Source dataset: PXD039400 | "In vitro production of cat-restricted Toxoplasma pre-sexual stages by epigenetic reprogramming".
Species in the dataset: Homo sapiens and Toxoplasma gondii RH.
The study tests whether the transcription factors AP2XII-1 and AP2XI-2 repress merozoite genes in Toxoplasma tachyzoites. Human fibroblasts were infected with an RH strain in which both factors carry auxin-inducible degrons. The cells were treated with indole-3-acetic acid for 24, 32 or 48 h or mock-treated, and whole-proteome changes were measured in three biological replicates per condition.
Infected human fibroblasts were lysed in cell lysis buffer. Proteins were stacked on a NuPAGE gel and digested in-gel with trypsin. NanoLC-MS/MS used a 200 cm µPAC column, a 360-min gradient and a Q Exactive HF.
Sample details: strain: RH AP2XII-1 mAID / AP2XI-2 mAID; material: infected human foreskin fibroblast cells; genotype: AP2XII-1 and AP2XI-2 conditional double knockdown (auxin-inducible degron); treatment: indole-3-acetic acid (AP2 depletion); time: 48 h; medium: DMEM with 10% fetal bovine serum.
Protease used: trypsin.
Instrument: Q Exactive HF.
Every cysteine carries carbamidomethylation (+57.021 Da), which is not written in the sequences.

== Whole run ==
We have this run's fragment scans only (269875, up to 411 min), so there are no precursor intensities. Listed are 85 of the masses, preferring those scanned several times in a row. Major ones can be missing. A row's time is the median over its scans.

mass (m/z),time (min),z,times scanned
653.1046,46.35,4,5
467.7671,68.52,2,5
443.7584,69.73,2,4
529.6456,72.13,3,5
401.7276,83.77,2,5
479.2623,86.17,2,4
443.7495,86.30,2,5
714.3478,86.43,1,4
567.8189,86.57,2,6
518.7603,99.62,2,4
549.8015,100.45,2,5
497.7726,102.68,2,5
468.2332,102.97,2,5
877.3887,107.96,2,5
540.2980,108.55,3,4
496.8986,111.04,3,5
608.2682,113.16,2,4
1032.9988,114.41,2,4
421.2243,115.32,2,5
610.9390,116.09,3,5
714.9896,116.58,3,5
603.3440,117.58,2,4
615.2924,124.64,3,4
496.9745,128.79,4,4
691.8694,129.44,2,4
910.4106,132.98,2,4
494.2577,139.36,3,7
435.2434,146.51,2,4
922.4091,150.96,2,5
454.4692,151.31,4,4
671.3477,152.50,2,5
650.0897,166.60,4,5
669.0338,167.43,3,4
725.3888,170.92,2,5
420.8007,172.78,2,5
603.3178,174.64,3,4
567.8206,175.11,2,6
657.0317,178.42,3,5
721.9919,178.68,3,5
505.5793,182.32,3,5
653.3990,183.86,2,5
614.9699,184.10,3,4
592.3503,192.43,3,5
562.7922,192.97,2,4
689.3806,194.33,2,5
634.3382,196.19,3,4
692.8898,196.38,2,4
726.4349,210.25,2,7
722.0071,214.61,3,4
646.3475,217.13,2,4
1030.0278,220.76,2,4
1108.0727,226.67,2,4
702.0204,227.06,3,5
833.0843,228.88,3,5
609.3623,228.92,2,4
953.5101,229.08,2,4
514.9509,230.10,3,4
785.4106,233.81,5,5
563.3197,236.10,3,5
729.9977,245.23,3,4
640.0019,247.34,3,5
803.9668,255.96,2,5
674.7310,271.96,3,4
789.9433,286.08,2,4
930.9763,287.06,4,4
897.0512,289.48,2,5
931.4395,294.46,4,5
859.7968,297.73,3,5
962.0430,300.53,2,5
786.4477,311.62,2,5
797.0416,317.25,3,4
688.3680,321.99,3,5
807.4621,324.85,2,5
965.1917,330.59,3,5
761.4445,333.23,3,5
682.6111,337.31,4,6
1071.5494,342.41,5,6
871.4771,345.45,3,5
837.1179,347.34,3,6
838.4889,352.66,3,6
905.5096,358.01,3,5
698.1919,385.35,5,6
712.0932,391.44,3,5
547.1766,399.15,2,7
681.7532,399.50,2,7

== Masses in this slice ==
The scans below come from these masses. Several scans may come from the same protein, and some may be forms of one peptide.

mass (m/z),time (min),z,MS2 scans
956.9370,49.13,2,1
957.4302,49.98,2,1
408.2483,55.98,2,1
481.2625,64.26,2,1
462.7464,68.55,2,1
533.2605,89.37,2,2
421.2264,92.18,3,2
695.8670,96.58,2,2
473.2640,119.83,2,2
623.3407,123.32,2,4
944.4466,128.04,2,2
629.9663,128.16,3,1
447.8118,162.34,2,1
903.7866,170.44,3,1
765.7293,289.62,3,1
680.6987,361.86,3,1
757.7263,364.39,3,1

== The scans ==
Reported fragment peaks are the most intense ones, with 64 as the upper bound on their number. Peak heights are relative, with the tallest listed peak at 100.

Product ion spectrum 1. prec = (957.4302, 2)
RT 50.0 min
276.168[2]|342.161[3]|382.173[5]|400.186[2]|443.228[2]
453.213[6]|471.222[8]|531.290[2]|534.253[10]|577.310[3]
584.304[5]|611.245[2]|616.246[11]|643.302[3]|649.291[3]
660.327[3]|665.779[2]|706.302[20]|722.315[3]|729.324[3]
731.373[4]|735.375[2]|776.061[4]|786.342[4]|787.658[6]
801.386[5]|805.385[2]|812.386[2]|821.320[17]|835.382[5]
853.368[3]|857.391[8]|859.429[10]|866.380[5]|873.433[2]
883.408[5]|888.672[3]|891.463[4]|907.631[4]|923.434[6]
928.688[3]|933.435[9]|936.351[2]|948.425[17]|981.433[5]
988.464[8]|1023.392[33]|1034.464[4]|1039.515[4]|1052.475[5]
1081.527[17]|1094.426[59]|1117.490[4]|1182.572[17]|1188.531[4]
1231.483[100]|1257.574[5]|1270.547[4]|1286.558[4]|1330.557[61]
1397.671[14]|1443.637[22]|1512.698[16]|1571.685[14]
Peptide call: EAAAGAIVHASDN(+0.98)GDEETR - confident, 99%
Source protein: FUSE-binding protein 2 / KH-type splicing regulatory protein (TGRH88_055920, A0A7J6JZ78, Toxoplasma gondii)
Interpreted peaks:
y11 1231.483
y12 1330.557
y10 1094.426
y9 1023.392
y13 1443.637
y6 706.302
precursor-H2O^2 948.425
y7 821.320
y15 1571.685
y11^2 616.246
y4 534.253
b6 471.222
y17^2 857.391
b6-H2O 453.213
b7 584.304
b5-H2O 382.173
y15^2 786.342
b10 891.463
y13^2 722.315
y5 649.291
a6 443.228
y8 936.351
y12^2 665.779
b5 400.186
y2 276.168

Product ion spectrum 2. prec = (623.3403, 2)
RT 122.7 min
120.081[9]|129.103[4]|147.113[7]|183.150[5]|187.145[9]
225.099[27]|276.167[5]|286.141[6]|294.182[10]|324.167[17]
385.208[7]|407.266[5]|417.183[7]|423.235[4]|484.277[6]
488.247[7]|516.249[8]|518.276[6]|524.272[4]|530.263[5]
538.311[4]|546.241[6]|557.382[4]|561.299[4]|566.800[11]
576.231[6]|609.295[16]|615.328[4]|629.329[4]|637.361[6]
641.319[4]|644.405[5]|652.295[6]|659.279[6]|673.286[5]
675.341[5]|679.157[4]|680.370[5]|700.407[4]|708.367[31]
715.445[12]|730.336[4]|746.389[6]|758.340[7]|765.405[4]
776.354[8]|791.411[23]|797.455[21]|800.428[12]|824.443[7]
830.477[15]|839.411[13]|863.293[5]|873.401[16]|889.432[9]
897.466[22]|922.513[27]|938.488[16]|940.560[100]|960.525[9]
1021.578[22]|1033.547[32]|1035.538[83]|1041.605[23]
Peptide call: SHVVDAVMIFK - confident, 99%
Source protein: Eukaryotic translation initiation factor 4E,putative (BN1205_063880, B9Q6Y6, Toxoplasma gondii)
Interpreted peaks:
b7 708.367
b2 225.099
y8 922.513
y9 1021.578
b3 324.167
b6 609.295
b8 839.411
y2 294.182
imm. F 120.081
y1 147.113
int. VVDA 385.208
int. DAVM 417.183
int. VDA 286.141
a7 680.370
y3 407.266
y4 538.311
y1-H2O 129.103
b4 423.235

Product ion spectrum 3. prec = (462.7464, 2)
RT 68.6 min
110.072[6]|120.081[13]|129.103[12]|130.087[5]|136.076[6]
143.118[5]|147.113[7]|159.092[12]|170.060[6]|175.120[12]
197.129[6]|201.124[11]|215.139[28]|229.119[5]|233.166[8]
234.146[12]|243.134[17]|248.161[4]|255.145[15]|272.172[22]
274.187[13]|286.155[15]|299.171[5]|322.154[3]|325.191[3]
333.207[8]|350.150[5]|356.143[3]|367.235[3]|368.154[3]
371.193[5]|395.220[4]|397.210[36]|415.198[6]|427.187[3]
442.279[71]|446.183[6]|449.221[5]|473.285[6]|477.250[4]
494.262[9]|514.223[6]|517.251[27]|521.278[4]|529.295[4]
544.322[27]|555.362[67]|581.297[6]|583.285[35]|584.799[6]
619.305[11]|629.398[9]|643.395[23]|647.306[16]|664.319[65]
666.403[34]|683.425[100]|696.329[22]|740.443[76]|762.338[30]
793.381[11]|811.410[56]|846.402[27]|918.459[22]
Peptide call: IEVWYSK - confident, 99%
Source protein: Eukaryotic translation initiation factor 4E,putative (BN1205_063880, B9Q6Y6, Toxoplasma gondii)
Interpreted peaks:
y6 811.410
y3 397.210
y4 583.285
a2 215.139
b2 243.134
y1-H2O 129.103
y2 234.146
imm. W 159.092
y6-H2O 793.381
y1 147.113
imm. Y 136.076
int. EVW 415.198
y1-NH3 130.087
int. VWY 449.221

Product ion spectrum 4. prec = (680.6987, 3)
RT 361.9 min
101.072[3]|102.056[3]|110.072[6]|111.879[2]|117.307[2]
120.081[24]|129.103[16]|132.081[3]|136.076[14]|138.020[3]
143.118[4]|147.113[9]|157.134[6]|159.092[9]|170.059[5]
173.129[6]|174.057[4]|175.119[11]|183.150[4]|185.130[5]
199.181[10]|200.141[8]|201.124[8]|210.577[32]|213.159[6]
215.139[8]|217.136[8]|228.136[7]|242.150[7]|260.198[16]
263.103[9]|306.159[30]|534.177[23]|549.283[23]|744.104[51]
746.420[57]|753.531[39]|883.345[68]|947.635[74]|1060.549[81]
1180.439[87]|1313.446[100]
Peptide call: none found

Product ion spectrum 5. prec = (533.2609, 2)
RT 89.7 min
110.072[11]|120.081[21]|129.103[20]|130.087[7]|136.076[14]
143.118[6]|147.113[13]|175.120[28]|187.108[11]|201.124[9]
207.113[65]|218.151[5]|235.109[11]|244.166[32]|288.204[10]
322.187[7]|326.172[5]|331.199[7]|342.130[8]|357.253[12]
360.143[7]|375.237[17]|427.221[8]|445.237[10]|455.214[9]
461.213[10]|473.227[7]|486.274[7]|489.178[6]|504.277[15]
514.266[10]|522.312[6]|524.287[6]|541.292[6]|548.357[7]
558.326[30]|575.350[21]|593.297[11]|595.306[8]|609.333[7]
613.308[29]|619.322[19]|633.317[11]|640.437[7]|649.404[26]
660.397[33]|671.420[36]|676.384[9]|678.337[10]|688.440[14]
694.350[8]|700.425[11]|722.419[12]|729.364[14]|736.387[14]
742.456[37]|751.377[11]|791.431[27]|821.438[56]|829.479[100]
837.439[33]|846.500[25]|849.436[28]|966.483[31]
Peptide call: TFSHPSSFR - leaning, 65% or NCMTDLLAK - doubtful, 15%
Different peptides fit this precursor.
Source protein: Zinc finger protein 709 (ZNF709, Q8N972, Homo sapiens), if the peptide is right
Interpreted peaks, taking the likeliest candidate:
y1 175.120
imm. F 120.081
y5 593.297
imm. H 110.072
y2 322.187

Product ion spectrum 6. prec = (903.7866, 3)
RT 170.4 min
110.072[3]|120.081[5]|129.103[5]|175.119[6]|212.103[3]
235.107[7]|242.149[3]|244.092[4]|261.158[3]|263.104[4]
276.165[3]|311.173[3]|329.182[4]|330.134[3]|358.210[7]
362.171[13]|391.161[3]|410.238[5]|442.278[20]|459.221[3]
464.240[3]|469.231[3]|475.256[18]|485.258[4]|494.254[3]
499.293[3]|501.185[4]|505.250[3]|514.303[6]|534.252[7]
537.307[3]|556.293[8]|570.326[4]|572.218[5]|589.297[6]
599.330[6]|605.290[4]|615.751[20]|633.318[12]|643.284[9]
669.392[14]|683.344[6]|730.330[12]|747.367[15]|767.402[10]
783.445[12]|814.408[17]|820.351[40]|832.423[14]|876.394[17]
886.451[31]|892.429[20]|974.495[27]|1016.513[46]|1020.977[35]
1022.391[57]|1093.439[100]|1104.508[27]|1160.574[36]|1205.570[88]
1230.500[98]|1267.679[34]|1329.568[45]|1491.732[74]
Peptide call: LIEEALKEAAAGAIVHASDNGDEETR - confident, 99%
Source protein: FUSE-binding protein 2 / KH-type splicing regulatory protein (TGRH88_055920, A0A7J6JZ78, Toxoplasma gondii)
Interpreted peaks:
y10 1093.439
y11 1230.500
y9 1022.391
y12 1329.568
y7 820.351
y20^2 1020.977
b13 1267.679
y22-NH3^2 1104.508
y11^2 615.751
y18^2 892.429
b6 669.392
b5 556.293
y4 534.252
y1 175.119
b11^2 570.326
int. KEA 329.182
b4 485.258
y2 276.165
int. KEA-H2O 311.173
int. GAI 242.149
imm. H 110.072

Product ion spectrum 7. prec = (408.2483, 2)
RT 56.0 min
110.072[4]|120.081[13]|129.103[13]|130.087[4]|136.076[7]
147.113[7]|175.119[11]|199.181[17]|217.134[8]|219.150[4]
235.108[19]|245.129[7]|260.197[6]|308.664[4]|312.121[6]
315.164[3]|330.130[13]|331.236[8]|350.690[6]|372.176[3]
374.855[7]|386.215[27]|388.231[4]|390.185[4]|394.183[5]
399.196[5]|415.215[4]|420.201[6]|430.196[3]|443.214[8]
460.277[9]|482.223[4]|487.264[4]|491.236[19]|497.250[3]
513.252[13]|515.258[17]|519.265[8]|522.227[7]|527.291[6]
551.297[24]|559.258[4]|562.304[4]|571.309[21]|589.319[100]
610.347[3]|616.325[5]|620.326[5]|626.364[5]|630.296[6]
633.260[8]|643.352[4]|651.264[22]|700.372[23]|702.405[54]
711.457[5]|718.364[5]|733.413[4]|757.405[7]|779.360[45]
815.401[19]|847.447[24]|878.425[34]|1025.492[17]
Peptide call: LIEEALK - confident, 98%
Source protein: FUSE-binding protein 2 / KH-type splicing regulatory protein (TGRH88_055920, A0A7J6JZ78, Toxoplasma gondii)
Interpreted peaks:
y5 589.319
y6 702.405
y5-H2O 571.309
a2 199.181
int. EEA 330.130
y1-H2O 129.103
y4 460.277
y3 331.236
int. IEEA 443.214
y1 147.113
y2 260.197
int. EEA-H2O 312.121
y1-NH3 130.087
int. IEE 372.176
Likely also present: VPFVKEDMEK, charge 3, m/z 407.88; its peaks: y4 522.227, y5 651.264, y6 779.360, y7 878.425, y8 1025.492

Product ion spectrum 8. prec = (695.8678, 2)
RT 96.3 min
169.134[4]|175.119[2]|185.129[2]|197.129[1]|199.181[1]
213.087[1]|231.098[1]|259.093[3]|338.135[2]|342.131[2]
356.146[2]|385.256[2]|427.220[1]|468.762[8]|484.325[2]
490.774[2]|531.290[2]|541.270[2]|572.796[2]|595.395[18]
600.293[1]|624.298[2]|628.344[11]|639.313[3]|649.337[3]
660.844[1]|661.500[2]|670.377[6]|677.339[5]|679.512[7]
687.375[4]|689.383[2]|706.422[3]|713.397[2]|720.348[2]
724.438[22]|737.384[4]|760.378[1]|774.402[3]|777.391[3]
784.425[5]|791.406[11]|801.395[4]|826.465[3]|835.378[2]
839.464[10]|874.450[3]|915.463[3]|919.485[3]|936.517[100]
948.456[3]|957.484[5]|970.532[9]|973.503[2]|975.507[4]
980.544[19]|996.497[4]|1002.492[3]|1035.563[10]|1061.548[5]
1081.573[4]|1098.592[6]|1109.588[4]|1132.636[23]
Peptide call: EEPVPDEPLPLR - confident, 99%
Source protein: Eukaryotic translation initiation factor 4E,putative (BN1205_063880, B9Q6Y6, Toxoplasma gondii)
Interpreted peaks:
y8 936.517
y10 1132.636
y6 724.438
y5 595.395
y7 839.464
y8^2 468.762
int. PV-CO 169.134
b2 259.093
y6-H2O 706.422
y8-NH3 919.485
b3-H2O 338.135
int. PDE 342.131
y3 385.256
y1 175.119
b3 356.146
int. PV 197.129
int. PD 213.087
a2 231.098

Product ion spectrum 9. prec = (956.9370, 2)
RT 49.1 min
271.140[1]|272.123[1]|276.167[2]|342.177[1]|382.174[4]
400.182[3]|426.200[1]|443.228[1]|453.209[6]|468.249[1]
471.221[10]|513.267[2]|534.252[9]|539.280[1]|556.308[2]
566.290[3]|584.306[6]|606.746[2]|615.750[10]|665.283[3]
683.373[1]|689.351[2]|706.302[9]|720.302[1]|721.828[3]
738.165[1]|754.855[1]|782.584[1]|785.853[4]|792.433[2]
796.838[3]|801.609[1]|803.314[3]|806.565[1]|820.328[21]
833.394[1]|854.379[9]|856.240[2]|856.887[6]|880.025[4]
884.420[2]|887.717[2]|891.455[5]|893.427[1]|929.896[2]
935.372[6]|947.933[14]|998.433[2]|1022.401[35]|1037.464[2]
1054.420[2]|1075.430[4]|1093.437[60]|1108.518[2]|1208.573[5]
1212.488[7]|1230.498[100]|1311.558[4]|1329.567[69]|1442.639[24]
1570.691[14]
Against scan 1, the neutral mass is about 0.99 Da lighter. Shared peaks include scan 1's b5, b6, b7, b10, y2, y4 and y6. Moved by the same mass: that scan's y7 to 820.328, y8 to 935.372, y9 to 1022.401, y10 to 1093.437, y11 to 1230.498.
Peptide call: EAAAGAIVHASDNGDEETR - confident, 99%
Source protein: FUSE-binding protein 2 / KH-type splicing regulatory protein (TGRH88_055920, A0A7J6JZ78, Toxoplasma gondii)
Interpreted peaks:
y11 1230.498
y12 1329.567
y10 1093.437
y9 1022.401
y13 1442.639
y7 820.328
y15 1570.691
precursor-H2O^2 947.933
b6 471.221
y11^2 615.750
y6 706.302
y4 534.252
y11-H2O 1212.488
y8 935.372
b6-H2O 453.209
y17^2 856.887
b7 584.306
b10 891.455
y12-H2O 1311.558
b5-H2O 382.174
y10-H2O 1075.430
y15^2 785.853
y7-NH3 803.314
y13^2 721.828
b5 400.182
y12^2 665.283
b7-H2O 566.290
y2 276.167
y11-H2O^2 606.746
a7 556.308
b8 683.373
int. AAAG 271.140
b3 272.123

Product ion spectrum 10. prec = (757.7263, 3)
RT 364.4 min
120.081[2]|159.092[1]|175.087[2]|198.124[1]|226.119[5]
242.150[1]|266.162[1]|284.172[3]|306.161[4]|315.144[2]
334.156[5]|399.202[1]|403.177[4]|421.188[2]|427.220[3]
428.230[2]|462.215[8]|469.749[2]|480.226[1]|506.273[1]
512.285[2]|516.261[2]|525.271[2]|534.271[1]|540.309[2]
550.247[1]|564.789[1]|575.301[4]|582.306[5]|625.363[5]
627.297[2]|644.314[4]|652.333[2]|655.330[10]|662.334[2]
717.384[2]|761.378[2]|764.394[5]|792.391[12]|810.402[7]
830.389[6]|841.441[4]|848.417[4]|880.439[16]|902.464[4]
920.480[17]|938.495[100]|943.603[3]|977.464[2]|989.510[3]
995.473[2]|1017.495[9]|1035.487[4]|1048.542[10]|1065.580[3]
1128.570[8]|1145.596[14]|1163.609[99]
Peptide call: FWQLWSFIPQPSELLDHK - confident, 99%
Source protein: Eukaryotic translation initiation factor 4E,putative (BN1205_063880, B9Q6Y6, Toxoplasma gondii)
Interpreted peaks:
y8 938.495
y10 1163.609
y8-H2O 920.480
y10-H2O 1145.596
y9-H2O 1048.542
int. PSELLD 655.330
b3 462.215
b6-H2O 830.389
y10^2 582.306
y5 625.363
int. PQ 226.119
b2 334.156
y7 841.441
b4 575.301
int. WSF-H2O 403.177
a2 306.161
b6 848.417
int. PSEL 427.220
y2 284.172
imm. F 120.081
b5 761.378
y4 512.285
b7 995.473
b7-H2O 977.464
int. WQ 315.144
int. PQPSEL 652.333
int. WSF 421.188
y8^2 469.749
int. WQL 428.230
y9-NH3^2 525.271
int. LWSF 534.271
int. QL 242.150
imm. W 159.092
y3 399.202
int. PQ-CO 198.124
y2-H2O 266.162

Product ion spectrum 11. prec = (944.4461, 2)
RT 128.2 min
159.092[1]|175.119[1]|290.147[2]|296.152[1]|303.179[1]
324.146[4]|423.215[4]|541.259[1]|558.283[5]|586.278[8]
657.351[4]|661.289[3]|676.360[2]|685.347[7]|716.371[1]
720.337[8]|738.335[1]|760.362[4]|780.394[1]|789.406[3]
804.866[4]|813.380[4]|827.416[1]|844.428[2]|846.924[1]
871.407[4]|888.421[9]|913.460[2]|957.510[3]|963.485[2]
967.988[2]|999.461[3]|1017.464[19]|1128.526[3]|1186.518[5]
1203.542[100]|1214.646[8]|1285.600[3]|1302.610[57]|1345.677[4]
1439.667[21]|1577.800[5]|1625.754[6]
Peptide call: YVWHVWEQVQQDDR - confident, 99%
Source protein: Eukaryotic translation initiation factor 4E,putative (BN1205_063880, B9Q6Y6, Toxoplasma gondii)
Interpreted peaks:
y9 1203.542
y10 1302.610
y11 1439.667
y8 1017.464
y7 888.421
y11^2 720.337
b4 586.278
b5 685.347
y12 1625.754
a4 558.283
y9-NH3 1186.518
y12-NH3^2 804.866
a5 657.351
y12^2 813.380
int. VWH 423.215
y6 760.362
int. WH 324.146
y10-NH3 1285.600
y5 661.289
y8-H2O 999.461
b8 1128.526
y2 290.147
imm. W 159.092
int. WH-CO 296.152
y1 175.119

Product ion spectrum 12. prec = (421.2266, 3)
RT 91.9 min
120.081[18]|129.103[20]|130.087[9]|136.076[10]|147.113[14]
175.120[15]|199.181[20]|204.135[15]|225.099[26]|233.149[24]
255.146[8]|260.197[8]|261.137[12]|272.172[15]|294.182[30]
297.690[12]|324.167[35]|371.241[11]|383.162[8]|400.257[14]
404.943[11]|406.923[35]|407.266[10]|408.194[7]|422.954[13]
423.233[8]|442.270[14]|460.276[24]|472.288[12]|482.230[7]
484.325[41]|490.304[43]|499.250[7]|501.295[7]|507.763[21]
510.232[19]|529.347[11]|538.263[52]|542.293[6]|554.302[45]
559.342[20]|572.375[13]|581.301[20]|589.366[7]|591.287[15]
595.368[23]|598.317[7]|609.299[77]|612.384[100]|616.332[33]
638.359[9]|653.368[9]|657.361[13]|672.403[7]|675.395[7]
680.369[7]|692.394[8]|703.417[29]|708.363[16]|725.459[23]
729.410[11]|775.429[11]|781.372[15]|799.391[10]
Relative to scan 2, the neutral mass is about 15.99 Da heavier. The peaks in common include that scan's b2, b3, b4, b6, b7, y1, y2 and y3. Shifted by that mass: that scan's y4 to 554.302.
Peptide call: SHVVDAVM(+15.99)IFK - confident, 99%
Source protein: Eukaryotic translation initiation factor 4E,putative (BN1205_063880, B9Q6Y6, Toxoplasma gondii)
Interpreted peaks:
b6 609.299
b5 538.263
y4 554.302
y4-CH4SO 490.304
b3 324.167
y2 294.182
b2 225.099
y1-H2O 129.103
a6 581.301
imm. F 120.081
b7 708.363
y3^2 204.135
b6-H2O 591.287
y1 147.113
y3 407.266
y5 653.368
y1-NH3 130.087
b4 423.233
int. M(+15.99)IF 408.194
a7 680.369

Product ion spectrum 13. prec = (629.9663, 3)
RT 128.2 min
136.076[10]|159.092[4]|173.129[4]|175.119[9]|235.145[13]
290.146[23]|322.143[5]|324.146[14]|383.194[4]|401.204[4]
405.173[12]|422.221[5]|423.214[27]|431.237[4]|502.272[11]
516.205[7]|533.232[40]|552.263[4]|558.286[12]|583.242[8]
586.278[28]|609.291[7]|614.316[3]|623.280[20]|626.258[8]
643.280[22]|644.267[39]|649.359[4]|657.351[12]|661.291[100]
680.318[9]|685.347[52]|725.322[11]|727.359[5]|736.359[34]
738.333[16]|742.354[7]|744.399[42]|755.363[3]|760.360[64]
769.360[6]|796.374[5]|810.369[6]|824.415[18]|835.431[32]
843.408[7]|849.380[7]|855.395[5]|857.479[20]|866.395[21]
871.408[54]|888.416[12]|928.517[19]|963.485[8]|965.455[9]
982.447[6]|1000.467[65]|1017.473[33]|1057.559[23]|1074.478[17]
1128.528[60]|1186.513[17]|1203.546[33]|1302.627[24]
The same neutral mass as scan 11, at another charge and at about the same time. Recurring here: that scan's b5, b8, y1, y2, y5, y6, y7 and y9.
Peptide call: YVWHVWEQVQQDDR - confident, 99%
Source protein: Eukaryotic translation initiation factor 4E,putative (BN1205_063880, B9Q6Y6, Toxoplasma gondii)
Interpreted peaks:
y5 661.291
b7 1000.467
y6 760.360
b8 1128.528
b5 685.347
y4 533.232
y5-NH3 644.267
y9 1203.546
b4 586.278
int. VWH 423.214
y2 290.146
y5-H2O 643.280
y9-NH3 1186.513
int. WH 324.146
a2 235.145
y3 405.173
a4 558.286
y7 888.416
a5 657.351
imm. Y 136.076
y1 175.119
y4-NH3 516.205
int. WHVW 609.291
b11^2 742.354
y5-H2O^2 322.143
imm. W 159.092
Likely also present: SIEALLEAGQAR, charge 2, m/z 629.35; its peaks: b4 401.204, y4 431.237, y5 502.272, y7 744.399, y9 928.517, y10 1057.559

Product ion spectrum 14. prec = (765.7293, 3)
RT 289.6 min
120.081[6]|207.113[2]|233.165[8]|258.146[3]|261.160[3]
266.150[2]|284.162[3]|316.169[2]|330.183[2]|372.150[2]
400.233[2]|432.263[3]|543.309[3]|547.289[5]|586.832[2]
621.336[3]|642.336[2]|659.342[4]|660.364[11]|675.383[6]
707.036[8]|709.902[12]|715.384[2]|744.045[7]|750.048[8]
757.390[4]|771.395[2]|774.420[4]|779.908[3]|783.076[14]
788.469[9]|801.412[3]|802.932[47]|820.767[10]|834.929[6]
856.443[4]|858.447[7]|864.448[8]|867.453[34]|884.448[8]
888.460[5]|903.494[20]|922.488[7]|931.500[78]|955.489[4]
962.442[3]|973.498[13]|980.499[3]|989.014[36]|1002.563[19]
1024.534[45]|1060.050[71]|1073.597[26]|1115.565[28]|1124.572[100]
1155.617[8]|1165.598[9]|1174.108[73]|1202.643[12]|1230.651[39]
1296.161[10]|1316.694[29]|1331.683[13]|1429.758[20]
Peptide call: FLSFNQELNEAVDLKDWVK - confident, 99%
Source protein: Eukaryotic translation initiation factor 4E,putative (BN1205_063880, B9Q6Y6, Toxoplasma gondii)
Interpreted peaks:
y11 1316.694
y9 1073.597
y12 1429.758
y7 903.494
y8 1002.563
y10 1202.643
y6 788.469
a2 233.165
imm. F 120.081
y5 675.383
y14-H2O^2 834.929
y4 547.289
y3 432.263
y13^2 779.908
b2 261.160
y12^2 715.384
y13-NH3^2 771.395
b3-H2O 330.183

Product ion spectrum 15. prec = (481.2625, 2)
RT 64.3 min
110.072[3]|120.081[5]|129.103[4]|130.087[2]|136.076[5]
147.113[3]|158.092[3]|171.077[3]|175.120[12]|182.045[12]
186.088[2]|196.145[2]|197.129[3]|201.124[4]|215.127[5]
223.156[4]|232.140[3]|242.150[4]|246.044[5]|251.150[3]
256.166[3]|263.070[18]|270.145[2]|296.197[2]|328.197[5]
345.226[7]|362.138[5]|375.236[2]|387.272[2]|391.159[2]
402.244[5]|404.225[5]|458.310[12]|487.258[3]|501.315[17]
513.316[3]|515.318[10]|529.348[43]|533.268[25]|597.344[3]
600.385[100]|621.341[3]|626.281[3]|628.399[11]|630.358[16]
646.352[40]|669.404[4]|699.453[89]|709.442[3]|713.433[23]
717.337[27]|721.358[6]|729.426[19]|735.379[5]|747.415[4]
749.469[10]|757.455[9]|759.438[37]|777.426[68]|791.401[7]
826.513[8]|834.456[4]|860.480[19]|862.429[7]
Peptide call: DM(+15.99)VAAIIGR - confident, 99%
Source protein: FUSE-binding protein 2 / KH-type splicing regulatory protein (TGRH88_055920, A0A7J6JZ78, Toxoplasma gondii)
Interpreted peaks:
y6 600.385
y7 699.453
y5 529.348
b2 263.070
y1 175.120
y4 458.310
y3 345.226
y3-NH3 328.197
b3 362.138
int. VAA 242.150
int. AAI 256.166
y1-NH3 158.092
y2 232.140

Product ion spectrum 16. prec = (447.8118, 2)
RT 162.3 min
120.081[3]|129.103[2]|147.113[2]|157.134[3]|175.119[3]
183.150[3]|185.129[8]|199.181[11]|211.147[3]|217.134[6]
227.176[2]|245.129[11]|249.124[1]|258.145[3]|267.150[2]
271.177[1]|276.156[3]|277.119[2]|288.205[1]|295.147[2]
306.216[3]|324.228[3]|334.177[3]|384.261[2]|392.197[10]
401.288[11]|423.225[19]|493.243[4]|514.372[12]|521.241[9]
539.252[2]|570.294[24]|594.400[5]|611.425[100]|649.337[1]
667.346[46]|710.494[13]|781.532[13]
Peptide call: VALPLILR - confident, 99%
Source protein: SWI2/SNF2-containing protein RAD26 (TGVEG_263140, V5B884, Toxoplasma gondii)
Interpreted peaks:
y5 611.425
y4 514.372
y3 401.288
y5-NH3 594.400
y1 175.119
y5^2 306.216
y3-NH3 384.261
y2 288.205
y2-NH3 271.177
Likely also present: LLPFFEK, charge 2, m/z 447.26; its peaks: y1 147.113, b2 227.176, y2 276.156, b3 324.228, y3 423.225, y4 570.294, y5 667.346

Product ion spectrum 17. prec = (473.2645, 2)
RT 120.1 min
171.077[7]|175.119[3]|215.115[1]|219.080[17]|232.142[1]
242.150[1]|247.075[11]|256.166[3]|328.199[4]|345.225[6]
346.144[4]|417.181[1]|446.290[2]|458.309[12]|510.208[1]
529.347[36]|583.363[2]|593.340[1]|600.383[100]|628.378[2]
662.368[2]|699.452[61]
Against scan 15, this peptide measures about 16.00 Da lighter. Recurring here: that scan's y1, y2, y3, y4, y5, y6 and y7. Moved by the same mass: that scan's b2 to 247.075, b3 to 346.144.
Peptide call: DMVAAIIGR - confident, 99%
Source protein: FUSE-binding protein 2 / KH-type splicing regulatory protein (TGRH88_055920, A0A7J6JZ78, Toxoplasma gondii)
Interpreted peaks:
y6 600.383
y7 699.452
y5 529.347
a2 219.080
y4 458.309
b2 247.075
y3 345.225
y3-NH3 328.199
b3 346.144
int. AAI 256.166
y1 175.119
y2 232.142
b4 417.181
int. VAA 242.150
y2-NH3 215.115

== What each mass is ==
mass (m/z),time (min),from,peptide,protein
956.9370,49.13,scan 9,EAAAGAIVHASDNGDEETR,FUSE-binding protein 2 / KH-type splicing regulatory protein (A0A7J6JZ78)
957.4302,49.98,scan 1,EAAAGAIVHASDN(+0.98)GDEETR,FUSE-binding protein 2 / KH-type splicing regulatory protein (A0A7J6JZ78)
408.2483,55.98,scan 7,LIEEALK,FUSE-binding protein 2 / KH-type splicing regulatory protein (A0A7J6JZ78)
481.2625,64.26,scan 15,DM(+15.99)VAAIIGR,FUSE-binding protein 2 / KH-type splicing regulatory protein (A0A7J6JZ78)
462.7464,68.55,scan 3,IEVWYSK,"Eukaryotic translation initiation factor 4E,putative (B9Q6Y6)"
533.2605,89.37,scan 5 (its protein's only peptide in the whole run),TFSHPSSFR (uncertain),"ZNF709, if the peptide is right (rests on one peptide)"
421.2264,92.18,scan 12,SHVVDAVM(+15.99)IFK,"Eukaryotic translation initiation factor 4E,putative (B9Q6Y6)"
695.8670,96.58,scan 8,EEPVPDEPLPLR,"Eukaryotic translation initiation factor 4E,putative (B9Q6Y6)"
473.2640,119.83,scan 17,DMVAAIIGR,FUSE-binding protein 2 / KH-type splicing regulatory protein (A0A7J6JZ78)
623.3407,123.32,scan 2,SHVVDAVMIFK,"Eukaryotic translation initiation factor 4E,putative (B9Q6Y6)"
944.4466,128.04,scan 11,YVWHVWEQVQQDDR,"Eukaryotic translation initiation factor 4E,putative (B9Q6Y6)"
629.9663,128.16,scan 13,YVWHVWEQVQQDDR,"Eukaryotic translation initiation factor 4E,putative (B9Q6Y6)"
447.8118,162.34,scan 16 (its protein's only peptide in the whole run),VALPLILR,SWI2/SNF2-containing protein RAD26 (V5B884) (rests on one peptide)
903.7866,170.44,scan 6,LIEEALKEAAAGAIVHASDNGDEETR,FUSE-binding protein 2 / KH-type splicing regulatory protein (A0A7J6JZ78)
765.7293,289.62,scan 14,FLSFNQELNEAVDLKDWVK,"Eukaryotic translation initiation factor 4E,putative (B9Q6Y6)"
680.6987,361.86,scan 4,unknown,-
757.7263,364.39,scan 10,FWQLWSFIPQPSELLDHK,"Eukaryotic translation initiation factor 4E,putative (B9Q6Y6)"

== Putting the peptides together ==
- Scans 1, 6, 7, 9, 15 and 17: 4 peptides of FUSE-binding protein 2 / KH-type splicing regulatory protein (TGRH88_055920, A0A7J6JZ78, Toxoplasma gondii). These scans cover residues 762-770 and 811-836 of its 941 residues.
- Scans 2, 3, 8, 10, 11, 12, 13 and 14: 6 peptides of Eukaryotic translation initiation factor 4E,putative (BN1205_063880, B9Q6Y6, Toxoplasma gondii). These scans cover residues 5-49, 69-86, 97-107 and 180-186 of its 225 residues.